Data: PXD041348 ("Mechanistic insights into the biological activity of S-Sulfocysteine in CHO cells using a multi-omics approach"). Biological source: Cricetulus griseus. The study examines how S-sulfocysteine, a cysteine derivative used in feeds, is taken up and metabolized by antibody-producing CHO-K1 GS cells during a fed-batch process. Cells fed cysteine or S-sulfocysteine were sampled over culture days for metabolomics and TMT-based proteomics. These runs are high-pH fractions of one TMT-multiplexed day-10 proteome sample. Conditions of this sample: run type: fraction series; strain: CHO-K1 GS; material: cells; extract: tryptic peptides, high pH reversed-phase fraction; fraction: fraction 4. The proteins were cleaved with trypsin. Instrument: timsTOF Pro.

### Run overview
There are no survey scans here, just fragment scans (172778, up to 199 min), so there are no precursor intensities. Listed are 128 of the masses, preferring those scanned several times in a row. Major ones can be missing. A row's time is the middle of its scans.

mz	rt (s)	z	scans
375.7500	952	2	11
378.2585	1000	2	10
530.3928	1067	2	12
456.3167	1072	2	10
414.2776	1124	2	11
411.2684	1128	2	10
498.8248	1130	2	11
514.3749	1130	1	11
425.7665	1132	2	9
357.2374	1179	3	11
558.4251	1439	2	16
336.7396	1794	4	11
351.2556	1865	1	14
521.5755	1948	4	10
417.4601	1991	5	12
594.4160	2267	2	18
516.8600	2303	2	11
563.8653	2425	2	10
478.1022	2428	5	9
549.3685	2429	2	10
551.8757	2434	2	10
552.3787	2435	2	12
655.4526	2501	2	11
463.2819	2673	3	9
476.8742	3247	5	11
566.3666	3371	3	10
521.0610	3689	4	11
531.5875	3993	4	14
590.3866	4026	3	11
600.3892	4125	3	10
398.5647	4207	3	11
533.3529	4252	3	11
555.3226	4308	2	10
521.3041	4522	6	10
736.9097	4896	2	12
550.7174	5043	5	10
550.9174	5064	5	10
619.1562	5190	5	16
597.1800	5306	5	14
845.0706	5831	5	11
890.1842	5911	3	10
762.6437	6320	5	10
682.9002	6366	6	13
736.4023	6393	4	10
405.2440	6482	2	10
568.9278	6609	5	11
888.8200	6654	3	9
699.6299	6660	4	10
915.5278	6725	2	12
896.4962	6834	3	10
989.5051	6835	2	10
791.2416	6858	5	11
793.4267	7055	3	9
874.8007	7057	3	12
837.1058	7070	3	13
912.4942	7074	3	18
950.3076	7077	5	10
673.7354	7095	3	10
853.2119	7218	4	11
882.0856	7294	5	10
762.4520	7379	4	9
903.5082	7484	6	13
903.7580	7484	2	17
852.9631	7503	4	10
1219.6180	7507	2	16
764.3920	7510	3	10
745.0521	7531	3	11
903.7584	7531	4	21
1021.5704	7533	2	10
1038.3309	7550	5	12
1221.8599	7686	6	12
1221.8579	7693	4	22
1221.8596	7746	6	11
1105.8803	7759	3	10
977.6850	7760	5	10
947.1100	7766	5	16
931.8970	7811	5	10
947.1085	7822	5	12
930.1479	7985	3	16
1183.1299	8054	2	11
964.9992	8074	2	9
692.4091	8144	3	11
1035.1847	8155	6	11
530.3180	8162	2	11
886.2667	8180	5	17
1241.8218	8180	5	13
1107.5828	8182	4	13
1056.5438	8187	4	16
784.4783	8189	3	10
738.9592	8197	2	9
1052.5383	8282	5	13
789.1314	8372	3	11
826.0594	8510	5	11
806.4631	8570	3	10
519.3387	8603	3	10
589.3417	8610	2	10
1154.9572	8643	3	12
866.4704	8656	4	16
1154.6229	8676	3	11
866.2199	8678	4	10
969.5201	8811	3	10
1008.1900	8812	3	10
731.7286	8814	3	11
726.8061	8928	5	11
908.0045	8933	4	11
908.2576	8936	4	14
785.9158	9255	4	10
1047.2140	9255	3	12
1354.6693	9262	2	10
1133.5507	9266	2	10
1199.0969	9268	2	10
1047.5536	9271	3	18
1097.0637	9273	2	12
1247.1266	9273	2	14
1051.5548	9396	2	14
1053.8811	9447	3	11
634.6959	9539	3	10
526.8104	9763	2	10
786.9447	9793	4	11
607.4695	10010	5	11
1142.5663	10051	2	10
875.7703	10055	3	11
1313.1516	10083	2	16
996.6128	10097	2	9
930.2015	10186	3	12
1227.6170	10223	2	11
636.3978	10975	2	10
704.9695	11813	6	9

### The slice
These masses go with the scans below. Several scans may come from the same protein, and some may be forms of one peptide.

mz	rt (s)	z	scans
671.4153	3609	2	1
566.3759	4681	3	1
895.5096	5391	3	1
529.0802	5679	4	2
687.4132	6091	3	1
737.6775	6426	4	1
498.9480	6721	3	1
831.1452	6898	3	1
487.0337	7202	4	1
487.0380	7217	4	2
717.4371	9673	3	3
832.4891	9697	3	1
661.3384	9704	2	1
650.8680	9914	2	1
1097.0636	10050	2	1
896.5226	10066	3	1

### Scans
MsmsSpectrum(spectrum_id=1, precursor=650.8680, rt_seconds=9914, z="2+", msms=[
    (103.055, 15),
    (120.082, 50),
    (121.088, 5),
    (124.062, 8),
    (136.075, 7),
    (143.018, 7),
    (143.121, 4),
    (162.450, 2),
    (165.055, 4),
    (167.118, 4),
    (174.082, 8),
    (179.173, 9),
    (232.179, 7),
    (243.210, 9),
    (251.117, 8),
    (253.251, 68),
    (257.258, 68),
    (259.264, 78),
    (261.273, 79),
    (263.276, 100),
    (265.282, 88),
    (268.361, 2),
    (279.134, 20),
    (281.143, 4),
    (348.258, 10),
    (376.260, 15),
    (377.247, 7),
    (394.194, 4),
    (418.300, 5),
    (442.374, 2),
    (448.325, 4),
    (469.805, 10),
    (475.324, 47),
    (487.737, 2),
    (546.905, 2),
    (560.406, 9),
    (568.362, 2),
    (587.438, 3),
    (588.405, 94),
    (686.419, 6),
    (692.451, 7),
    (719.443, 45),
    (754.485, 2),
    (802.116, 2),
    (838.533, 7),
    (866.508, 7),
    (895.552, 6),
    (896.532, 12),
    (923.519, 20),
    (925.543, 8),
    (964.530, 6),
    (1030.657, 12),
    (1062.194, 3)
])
Assignment: (+304.21)-AVIMFGVPY
Reliability: firm, 98%
Peaks accounted for: 279.134 is y2, 475.324 is b2, 588.405 is b3, 719.443 is b4, 866.508 is b5, 923.519 is b6, 348.258 is a1, 560.406 is a3, 120.082 is imm(F), 136.075 is imm(Y)

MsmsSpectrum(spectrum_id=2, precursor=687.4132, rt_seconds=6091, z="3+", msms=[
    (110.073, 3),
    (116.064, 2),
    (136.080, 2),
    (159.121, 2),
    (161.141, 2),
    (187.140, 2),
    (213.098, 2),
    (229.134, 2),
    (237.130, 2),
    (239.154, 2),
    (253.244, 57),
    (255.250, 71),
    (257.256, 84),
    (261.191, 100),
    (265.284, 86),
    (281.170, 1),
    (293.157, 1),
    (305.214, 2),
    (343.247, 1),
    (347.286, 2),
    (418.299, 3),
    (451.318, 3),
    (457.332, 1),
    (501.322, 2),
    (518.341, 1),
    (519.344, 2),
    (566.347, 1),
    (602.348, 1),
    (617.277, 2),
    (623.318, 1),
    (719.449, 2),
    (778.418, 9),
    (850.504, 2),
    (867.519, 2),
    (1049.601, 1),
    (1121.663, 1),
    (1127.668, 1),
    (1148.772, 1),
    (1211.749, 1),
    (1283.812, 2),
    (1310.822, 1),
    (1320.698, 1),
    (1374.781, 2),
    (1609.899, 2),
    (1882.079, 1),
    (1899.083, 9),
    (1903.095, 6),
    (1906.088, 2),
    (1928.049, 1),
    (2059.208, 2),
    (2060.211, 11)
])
Assignment: (+304.21)-LTLSMK(+304.21)PDDK(+304.21)
Reliability: good, 90%
Peaks accounted for: 451.318 is y1, 566.347 is y2, 778.418 is y4, 418.299 is b1, 519.344 is b2, 719.449 is b4, 850.504 is b5, 1609.899 is b9, 2060.211 is p, 305.214 is cleaved tag

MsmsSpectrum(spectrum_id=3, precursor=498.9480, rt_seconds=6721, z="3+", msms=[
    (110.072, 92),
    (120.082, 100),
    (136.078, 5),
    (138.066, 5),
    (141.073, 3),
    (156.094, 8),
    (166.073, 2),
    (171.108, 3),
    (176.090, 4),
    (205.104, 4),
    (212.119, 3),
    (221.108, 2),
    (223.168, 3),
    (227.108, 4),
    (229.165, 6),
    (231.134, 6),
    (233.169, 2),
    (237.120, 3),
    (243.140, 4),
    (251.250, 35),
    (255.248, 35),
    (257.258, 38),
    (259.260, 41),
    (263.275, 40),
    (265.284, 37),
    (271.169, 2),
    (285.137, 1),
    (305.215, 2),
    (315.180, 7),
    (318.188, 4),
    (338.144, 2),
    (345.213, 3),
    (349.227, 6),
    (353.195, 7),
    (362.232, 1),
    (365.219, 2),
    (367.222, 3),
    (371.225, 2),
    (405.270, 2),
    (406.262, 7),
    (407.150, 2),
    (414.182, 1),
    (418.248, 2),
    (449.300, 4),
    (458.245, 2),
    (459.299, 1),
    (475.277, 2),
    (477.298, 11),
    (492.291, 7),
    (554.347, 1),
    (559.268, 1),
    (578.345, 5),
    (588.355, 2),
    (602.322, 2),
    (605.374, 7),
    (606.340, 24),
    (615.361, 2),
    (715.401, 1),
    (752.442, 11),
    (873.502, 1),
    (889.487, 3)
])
Assignment: (+304.21)-TAEHFLGFLR
Reliability: firm, 98%
Peaks accounted for: 492.291 is y4, 605.374 is y5, 752.442 is y6, 406.262 is b1, 477.298 is b2, 606.340 is b3, 418.248 is y3-NH3, 449.300 is a2, 578.345 is a3, 338.144 is internal-AEH, 110.072 is imm(H), 120.082 is imm(F), 305.215 is cleaved tag

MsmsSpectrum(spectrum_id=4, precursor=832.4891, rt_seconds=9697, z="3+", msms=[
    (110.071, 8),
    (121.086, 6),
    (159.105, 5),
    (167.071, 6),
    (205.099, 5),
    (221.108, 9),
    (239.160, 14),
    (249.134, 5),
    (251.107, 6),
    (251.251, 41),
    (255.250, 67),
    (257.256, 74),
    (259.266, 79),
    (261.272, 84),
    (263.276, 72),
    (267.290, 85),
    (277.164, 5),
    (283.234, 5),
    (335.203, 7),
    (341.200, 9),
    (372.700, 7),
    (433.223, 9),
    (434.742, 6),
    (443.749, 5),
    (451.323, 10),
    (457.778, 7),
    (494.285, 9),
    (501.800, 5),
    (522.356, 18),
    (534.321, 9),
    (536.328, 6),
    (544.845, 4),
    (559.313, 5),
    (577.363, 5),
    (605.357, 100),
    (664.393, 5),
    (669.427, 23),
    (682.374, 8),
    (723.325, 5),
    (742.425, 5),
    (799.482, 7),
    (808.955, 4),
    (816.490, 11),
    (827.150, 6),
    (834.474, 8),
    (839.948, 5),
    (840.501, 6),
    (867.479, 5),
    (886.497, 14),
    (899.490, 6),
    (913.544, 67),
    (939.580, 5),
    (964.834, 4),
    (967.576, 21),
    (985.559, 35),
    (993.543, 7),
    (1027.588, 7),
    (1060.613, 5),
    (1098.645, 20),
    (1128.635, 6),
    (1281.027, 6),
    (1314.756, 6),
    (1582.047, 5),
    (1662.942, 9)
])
Assignment: (+304.21)-TQAPPSVILGVTNPFFAK(+304.21)
Reliability: firm, 99%
Peaks accounted for: 451.323 is y1, 522.356 is y2, 669.427 is y3, 816.490 is y4, 913.544 is y5, 1027.588 is y6, 1128.635 is y7, 534.321 is b2, 605.357 is b3, 886.497 is b6, 985.559 is b7, 1098.645 is b8, 1662.942 is b14-NH3, 577.363 is a3

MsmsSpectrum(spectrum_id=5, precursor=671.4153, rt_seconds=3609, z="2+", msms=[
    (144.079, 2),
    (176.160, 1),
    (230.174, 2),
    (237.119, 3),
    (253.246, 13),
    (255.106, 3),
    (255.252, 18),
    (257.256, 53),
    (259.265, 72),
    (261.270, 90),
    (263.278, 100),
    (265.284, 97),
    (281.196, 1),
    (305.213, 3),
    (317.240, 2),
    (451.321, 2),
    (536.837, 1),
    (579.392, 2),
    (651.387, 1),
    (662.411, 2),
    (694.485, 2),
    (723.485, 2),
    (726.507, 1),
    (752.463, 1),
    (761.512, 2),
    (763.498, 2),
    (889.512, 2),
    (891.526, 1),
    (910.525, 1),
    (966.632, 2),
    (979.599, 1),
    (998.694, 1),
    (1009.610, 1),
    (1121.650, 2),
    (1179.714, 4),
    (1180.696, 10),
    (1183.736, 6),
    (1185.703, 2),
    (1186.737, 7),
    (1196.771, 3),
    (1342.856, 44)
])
Assignment: unidentified

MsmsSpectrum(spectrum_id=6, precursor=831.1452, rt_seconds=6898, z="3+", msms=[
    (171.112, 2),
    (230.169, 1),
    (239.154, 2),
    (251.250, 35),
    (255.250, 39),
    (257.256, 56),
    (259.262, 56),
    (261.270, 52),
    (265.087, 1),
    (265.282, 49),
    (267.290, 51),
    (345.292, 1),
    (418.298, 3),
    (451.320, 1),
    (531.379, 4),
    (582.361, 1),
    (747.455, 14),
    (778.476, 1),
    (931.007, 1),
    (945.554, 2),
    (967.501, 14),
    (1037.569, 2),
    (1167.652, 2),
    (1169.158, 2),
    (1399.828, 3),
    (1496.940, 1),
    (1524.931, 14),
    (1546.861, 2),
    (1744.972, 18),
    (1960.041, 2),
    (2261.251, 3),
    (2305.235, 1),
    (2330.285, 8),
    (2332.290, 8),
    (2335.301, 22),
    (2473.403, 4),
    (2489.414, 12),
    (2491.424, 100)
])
Assignment: (+304.21)-LITDPTFK(+304.21)PC(+57.02)QMK(+304.21)
Reliability: good, 90%
Peaks accounted for: 451.320 is y1, 582.361 is y2, 967.501 is y5, 1546.861 is y7, 1744.972 is y9, 1037.569 is y12++, 418.298 is b1, 531.379 is b2, 747.455 is b4, 945.554 is b6, 1524.931 is b8, 1496.940 is a8, 2491.424 is p

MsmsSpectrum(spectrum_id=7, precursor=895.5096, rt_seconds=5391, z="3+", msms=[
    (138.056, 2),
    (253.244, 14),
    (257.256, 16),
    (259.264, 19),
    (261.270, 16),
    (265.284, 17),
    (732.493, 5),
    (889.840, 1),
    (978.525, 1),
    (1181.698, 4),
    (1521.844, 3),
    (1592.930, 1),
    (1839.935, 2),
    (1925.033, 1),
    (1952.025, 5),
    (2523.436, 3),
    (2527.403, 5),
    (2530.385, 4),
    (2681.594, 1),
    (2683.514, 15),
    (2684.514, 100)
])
Assignment: (+304.21)-TQQSK(+304.21)PQDASC(+57.02)LPALK(+304.21)
Reliability: good, 90%
Peaks accounted for: 732.493 is y4, 1181.698 is b5, 1521.844 is b8, 1839.935 is b11, 889.840 is p-NH3+++, 2684.514 is p

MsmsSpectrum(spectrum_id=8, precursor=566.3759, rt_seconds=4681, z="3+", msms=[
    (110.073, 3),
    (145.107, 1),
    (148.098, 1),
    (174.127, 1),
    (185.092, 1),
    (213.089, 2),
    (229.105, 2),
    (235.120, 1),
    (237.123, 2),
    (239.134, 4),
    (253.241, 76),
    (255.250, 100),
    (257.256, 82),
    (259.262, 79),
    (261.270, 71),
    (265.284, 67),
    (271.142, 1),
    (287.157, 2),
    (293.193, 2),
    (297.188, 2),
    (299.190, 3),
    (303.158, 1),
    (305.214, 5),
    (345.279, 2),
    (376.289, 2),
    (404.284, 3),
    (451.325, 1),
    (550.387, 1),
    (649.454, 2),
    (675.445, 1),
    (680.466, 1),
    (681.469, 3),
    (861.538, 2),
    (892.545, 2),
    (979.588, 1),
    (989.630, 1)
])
Assignment: (+304.21)-VK(+304.21)PDVVK(+304.21)
Reliability: good, 90%
Peaks accounted for: 451.325 is y1, 550.387 is y2, 649.454 is y3, 861.538 is y5, 404.284 is b1, 376.289 is a1, 305.214 is cleaved tag

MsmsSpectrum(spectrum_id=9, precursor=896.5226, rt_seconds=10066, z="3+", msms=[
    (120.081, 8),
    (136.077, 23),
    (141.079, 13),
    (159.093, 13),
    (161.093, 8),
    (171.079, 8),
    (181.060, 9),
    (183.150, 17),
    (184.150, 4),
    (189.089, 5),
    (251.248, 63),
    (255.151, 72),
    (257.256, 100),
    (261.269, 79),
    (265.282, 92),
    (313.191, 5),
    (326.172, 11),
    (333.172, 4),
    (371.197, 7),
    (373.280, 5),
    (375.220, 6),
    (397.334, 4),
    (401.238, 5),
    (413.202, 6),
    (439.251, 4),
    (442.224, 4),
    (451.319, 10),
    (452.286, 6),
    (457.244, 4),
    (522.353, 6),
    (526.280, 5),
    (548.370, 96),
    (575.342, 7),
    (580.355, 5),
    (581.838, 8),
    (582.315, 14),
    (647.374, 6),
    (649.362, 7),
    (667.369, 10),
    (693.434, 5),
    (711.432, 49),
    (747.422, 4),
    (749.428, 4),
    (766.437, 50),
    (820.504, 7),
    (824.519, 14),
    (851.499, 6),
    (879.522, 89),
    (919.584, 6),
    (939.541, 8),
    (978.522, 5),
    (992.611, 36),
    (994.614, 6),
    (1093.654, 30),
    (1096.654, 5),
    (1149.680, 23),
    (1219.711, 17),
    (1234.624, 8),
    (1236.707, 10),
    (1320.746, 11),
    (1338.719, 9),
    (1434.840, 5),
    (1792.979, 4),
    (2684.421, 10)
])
Assignment: (+304.21)-FQSVIITSGTLSPLDIYPK(+304.21)
Reliability: firm, 99%
Peaks accounted for: 451.319 is y1, 548.370 is y2, 711.432 is y3, 824.519 is y4, 939.541 is y5, 1149.680 is y7, 575.342 is y7++, 1236.707 is y8, 452.286 is b1, 667.369 is b3, 766.437 is b4, 879.522 is b5, 992.611 is b6, 1093.654 is b7, 649.362 is b3-H2O, 1320.746 is b10-H2O, 326.172 is internal-PLD, 413.202 is internal-SPLD, 439.251 is internal-PLDI, 120.081 is imm(F), 136.077 is imm(Y)

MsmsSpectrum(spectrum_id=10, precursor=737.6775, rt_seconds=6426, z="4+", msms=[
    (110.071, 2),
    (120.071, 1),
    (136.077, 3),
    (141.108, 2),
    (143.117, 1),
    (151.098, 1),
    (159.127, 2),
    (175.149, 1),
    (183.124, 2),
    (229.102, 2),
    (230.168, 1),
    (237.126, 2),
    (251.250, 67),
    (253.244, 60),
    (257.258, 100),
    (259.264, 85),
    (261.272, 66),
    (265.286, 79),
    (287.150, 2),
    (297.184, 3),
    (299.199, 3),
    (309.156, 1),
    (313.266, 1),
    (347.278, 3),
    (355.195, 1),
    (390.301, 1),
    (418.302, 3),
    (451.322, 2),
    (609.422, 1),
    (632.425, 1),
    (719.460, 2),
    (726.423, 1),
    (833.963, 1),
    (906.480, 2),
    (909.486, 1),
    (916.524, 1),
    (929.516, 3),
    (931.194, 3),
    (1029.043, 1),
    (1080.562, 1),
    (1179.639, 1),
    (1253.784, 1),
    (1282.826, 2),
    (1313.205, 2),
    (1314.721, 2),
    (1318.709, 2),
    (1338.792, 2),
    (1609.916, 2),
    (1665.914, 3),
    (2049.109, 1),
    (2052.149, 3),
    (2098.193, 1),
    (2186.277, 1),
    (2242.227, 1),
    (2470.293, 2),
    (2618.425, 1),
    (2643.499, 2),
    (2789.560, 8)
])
Against scan 2, this peptide measures about 887.46 Da heavier. The peaks in common include that scan's b1, b4, b9 and y1. Moved by the same mass: scan 2's y4 to 1665.914 (y8 here).
Assignment: (+304.21)-LTLSMK(+304.21)PDDK(+304.21)YYEK(+304.21)
Reliability: good, 90%
Peaks accounted for: 451.322 is y1, 906.480 is y4, 1338.792 is y5, 1665.914 is y8, 2098.193 is y9, 418.302 is b1, 632.425 is b3, 719.460 is b4, 1282.826 is b6, 1609.916 is b9, 390.301 is a1, 136.077 is imm(Y)

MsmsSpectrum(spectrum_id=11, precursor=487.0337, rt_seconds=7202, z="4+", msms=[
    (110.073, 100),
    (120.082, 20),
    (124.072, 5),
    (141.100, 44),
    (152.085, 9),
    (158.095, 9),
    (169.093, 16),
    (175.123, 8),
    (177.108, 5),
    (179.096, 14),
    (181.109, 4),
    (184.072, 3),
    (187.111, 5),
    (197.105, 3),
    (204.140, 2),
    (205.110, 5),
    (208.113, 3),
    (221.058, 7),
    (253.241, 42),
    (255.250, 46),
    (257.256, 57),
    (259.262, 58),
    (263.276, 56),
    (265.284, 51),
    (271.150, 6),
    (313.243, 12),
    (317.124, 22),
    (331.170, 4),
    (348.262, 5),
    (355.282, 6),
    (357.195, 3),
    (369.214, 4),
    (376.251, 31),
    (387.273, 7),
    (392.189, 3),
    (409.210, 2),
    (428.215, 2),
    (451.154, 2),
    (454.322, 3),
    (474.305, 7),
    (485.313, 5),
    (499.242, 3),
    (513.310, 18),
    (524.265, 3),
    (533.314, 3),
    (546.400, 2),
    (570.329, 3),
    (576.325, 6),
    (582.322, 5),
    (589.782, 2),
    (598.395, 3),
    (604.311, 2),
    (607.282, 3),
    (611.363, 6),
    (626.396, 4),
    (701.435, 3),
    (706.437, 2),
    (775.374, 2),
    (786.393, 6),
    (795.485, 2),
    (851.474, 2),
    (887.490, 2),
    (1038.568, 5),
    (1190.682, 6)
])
Assignment: (+304.21)-AHLPAIENAIHSVLR
Reliability: good, 90%
Peaks accounted for: 387.273 is y3, 474.305 is y4, 611.363 is y5, 795.485 is y7, 1038.568 is y9, 576.325 is y10++, 376.251 is b1, 513.310 is b2, 626.396 is b3, 158.095 is y1-NH3, 706.437 is y6-H2O, 348.262 is a1, 485.313 is a2, 598.395 is a3, 428.215 is internal-AIEN, 110.073 is imm(H)

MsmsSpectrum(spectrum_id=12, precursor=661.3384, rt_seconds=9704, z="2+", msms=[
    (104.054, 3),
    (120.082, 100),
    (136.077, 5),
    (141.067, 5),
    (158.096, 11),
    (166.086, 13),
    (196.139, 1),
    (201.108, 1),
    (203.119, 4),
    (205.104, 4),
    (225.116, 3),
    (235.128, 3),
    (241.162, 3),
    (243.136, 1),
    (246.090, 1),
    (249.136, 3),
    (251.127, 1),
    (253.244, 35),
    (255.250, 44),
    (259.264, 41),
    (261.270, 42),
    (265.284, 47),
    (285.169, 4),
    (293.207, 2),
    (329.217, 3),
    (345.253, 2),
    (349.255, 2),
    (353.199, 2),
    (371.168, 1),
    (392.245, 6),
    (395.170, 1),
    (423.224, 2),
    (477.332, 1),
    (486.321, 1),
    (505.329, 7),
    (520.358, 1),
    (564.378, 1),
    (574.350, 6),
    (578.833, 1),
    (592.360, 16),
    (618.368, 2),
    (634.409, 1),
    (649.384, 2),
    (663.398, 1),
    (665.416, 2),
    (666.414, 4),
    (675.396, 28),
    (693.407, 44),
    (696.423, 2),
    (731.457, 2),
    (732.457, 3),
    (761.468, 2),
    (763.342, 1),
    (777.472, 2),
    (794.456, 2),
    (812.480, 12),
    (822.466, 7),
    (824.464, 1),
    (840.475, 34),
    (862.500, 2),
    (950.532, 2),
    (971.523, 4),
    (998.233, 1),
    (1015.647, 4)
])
Assignment: (+304.21)-SLSTFMNAF
Reliability: firm, 99%
Peaks accounted for: 166.086 is y1, 392.245 is b1, 505.329 is b2, 592.360 is b3, 693.407 is b4, 840.475 is b5, 971.523 is b6, 574.350 is b3-H2O, 675.396 is b4-H2O, 822.466 is b5-H2O, 477.332 is a2, 665.416 is a4, 812.480 is a5, 246.090 is internal-MN, 104.054 is imm(M), 120.082 is imm(F)

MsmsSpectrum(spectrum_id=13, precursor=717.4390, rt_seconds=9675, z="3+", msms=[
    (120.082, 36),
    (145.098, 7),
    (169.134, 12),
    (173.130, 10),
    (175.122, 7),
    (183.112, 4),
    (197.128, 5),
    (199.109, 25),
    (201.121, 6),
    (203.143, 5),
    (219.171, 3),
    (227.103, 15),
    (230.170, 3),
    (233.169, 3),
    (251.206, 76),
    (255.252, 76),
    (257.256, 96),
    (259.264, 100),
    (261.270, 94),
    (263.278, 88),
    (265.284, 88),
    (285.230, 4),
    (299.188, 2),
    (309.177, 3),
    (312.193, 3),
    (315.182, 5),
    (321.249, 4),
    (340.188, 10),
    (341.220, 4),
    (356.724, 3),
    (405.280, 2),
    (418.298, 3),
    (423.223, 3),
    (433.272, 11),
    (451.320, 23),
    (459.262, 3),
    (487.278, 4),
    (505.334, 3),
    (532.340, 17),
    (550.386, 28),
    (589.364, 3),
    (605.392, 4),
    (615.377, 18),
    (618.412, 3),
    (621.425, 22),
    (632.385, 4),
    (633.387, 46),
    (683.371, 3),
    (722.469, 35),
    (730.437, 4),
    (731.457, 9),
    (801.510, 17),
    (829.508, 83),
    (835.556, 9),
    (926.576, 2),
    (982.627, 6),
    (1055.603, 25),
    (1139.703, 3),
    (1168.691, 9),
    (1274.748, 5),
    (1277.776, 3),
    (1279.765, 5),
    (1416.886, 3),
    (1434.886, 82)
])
Assignment: (+304.21)-QVTPVPELFLTAVK(+304.21)
Reliability: firm, 99%
Peaks accounted for: 451.320 is y1, 550.386 is y2, 621.425 is y3, 722.469 is y4, 835.556 is y5, 982.627 is y6, 433.272 is b1, 532.340 is b2, 633.387 is b3, 730.437 is b4, 829.508 is b5, 1055.603 is b7, 1168.691 is b8, 615.377 is b3-H2O, 405.280 is a1, 605.392 is a3, 801.510 is a5, 340.188 is internal-PEL, 423.223 is internal-PVPE, 683.371 is internal-PVPELF, 120.082 is imm(F)

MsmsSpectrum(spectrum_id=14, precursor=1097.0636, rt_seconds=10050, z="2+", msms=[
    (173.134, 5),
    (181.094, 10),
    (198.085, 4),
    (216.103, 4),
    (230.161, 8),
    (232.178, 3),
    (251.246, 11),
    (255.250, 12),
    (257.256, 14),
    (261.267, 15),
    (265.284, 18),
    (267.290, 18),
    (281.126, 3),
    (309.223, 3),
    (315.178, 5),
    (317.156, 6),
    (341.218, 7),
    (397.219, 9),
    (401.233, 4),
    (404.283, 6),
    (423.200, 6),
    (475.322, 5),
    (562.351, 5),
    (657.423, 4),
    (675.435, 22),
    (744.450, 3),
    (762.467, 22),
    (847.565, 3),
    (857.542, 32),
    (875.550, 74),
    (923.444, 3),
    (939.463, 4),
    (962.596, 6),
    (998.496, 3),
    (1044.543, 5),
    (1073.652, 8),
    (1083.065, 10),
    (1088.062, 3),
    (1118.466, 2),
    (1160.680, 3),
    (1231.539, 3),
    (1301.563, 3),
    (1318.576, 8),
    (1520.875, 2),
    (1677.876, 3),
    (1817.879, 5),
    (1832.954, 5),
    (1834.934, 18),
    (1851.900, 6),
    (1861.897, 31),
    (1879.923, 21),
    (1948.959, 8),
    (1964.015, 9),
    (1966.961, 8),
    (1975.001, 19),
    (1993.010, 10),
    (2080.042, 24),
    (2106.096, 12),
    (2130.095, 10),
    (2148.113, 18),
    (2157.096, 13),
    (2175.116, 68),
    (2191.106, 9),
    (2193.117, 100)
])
Assignment: unassigned

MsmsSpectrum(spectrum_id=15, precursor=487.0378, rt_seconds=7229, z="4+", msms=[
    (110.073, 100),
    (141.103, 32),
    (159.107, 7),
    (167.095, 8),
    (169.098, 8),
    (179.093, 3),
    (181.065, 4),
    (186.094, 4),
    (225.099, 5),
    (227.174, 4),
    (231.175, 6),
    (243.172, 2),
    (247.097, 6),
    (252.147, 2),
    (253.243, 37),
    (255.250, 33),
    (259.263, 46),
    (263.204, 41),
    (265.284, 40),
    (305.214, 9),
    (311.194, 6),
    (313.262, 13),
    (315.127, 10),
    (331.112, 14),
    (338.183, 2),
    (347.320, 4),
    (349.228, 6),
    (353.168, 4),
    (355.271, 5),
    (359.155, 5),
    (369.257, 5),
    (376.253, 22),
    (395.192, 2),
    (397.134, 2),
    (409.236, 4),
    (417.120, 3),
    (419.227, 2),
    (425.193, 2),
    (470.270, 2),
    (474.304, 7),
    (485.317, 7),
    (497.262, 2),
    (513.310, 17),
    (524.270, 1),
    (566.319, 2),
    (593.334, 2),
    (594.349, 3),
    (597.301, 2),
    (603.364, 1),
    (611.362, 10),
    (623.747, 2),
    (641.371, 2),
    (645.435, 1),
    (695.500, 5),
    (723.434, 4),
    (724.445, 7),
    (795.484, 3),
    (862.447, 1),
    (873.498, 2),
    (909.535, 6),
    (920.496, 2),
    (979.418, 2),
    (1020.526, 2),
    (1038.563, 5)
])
The same precursor as scan 11 and at about the same time. Shared peaks include that scan's b1, b2, y4, y5, y7 and y9.
Assignment: (+304.21)-AHLPAIENAIHSVLR
Reliability: firm, 99%
Peaks accounted for: 474.304 is y4, 611.362 is y5, 724.445 is y6, 795.484 is y7, 909.535 is y8, 1038.563 is y9, 376.253 is b1, 513.310 is b2, 485.317 is a2, 315.127 is internal-ENA, 338.183 is internal-IHS, 110.073 is imm(H), 305.214 is cleaved tag

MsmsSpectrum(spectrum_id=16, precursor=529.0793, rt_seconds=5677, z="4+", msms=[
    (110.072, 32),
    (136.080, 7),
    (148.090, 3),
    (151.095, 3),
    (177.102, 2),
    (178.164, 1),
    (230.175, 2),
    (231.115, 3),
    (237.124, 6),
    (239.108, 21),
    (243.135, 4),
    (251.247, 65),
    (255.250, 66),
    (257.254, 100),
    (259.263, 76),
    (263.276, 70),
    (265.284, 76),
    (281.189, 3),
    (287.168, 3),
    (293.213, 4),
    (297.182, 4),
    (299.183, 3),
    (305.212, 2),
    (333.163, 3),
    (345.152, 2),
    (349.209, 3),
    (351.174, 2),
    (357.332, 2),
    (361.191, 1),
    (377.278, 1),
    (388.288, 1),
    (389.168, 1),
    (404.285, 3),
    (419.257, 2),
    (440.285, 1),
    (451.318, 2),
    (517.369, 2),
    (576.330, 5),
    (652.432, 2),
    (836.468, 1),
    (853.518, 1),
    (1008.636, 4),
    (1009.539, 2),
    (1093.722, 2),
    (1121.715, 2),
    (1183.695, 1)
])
Assignment: (+304.21)-VGDK(+304.21)IHGFTVK(+304.21)
Reliability: fair, 65%
Also possible: something else [speculative, 35%]
Peaks accounted for: 451.318 is y1, 404.285 is b1, 576.330 is b3, 1008.636 is b4, 1121.715 is b5, 419.257 is y5-H2O++, 1093.722 is a5, 110.072 is imm(H), 305.212 is cleaved tag

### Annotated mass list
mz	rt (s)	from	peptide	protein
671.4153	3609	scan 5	unassigned	-
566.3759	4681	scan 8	(+304.21)-VK(+304.21)PDVVK(+304.21)	RRP15-like protein (G3GRE9)
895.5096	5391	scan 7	(+304.21)-TQQSK(+304.21)PQDASC(+57.02)LPALK(+304.21)	Pitrm1
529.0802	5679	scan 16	(+304.21)-VGDK(+304.21)IHGFTVK(+304.21) (uncertain)	Pitrm1, if the peptide is right
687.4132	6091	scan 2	(+304.21)-LTLSMK(+304.21)PDDK(+304.21)	Pitrm1
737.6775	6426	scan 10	(+304.21)-LTLSMK(+304.21)PDDK(+304.21)YYEK(+304.21)	Pitrm1
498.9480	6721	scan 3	(+304.21)-TAEHFLGFLR	ERCC2
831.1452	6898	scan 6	(+304.21)-LITDPTFK(+304.21)PC(+57.02)QMK(+304.21)	Pitrm1
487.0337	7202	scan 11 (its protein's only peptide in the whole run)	(+304.21)-AHLPAIENAIHSVLR	Ikbip (rests on one peptide)
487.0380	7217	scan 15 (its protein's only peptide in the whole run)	(+304.21)-AHLPAIENAIHSVLR	Ikbip (rests on one peptide)
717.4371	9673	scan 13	(+304.21)-QVTPVPELFLTAVK(+304.21)	Pitrm1
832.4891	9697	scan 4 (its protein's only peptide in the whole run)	(+304.21)-TQAPPSVILGVTNPFFAK(+304.21)	Dennd6a (rests on one peptide)
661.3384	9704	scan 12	(+304.21)-SLSTFMNAF	Pitrm1
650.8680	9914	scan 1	(+304.21)-AVIMFGVPY	ERCC2
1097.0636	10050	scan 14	unassigned	-
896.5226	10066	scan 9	(+304.21)-FQSVIITSGTLSPLDIYPK(+304.21)	ERCC2

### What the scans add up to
- Scans 1, 3 and 9: 3 peptides of General transcription and DNA repair factor IIH helicase subunit XPD (ERCC2, Q60452). These scans cover residues 325-334, 451-469 and 617-625 of its 760 residues.
- Scans 2, 6, 7, 10, 12 and 13: 6 peptides of Presequence protease, mitochondrial (Pitrm1, G3GR85). These scans cover residues 53-66, 130-138, 500-513, 546-561 and 841-853 of its 1036 residues. Scan 16 may belong here too.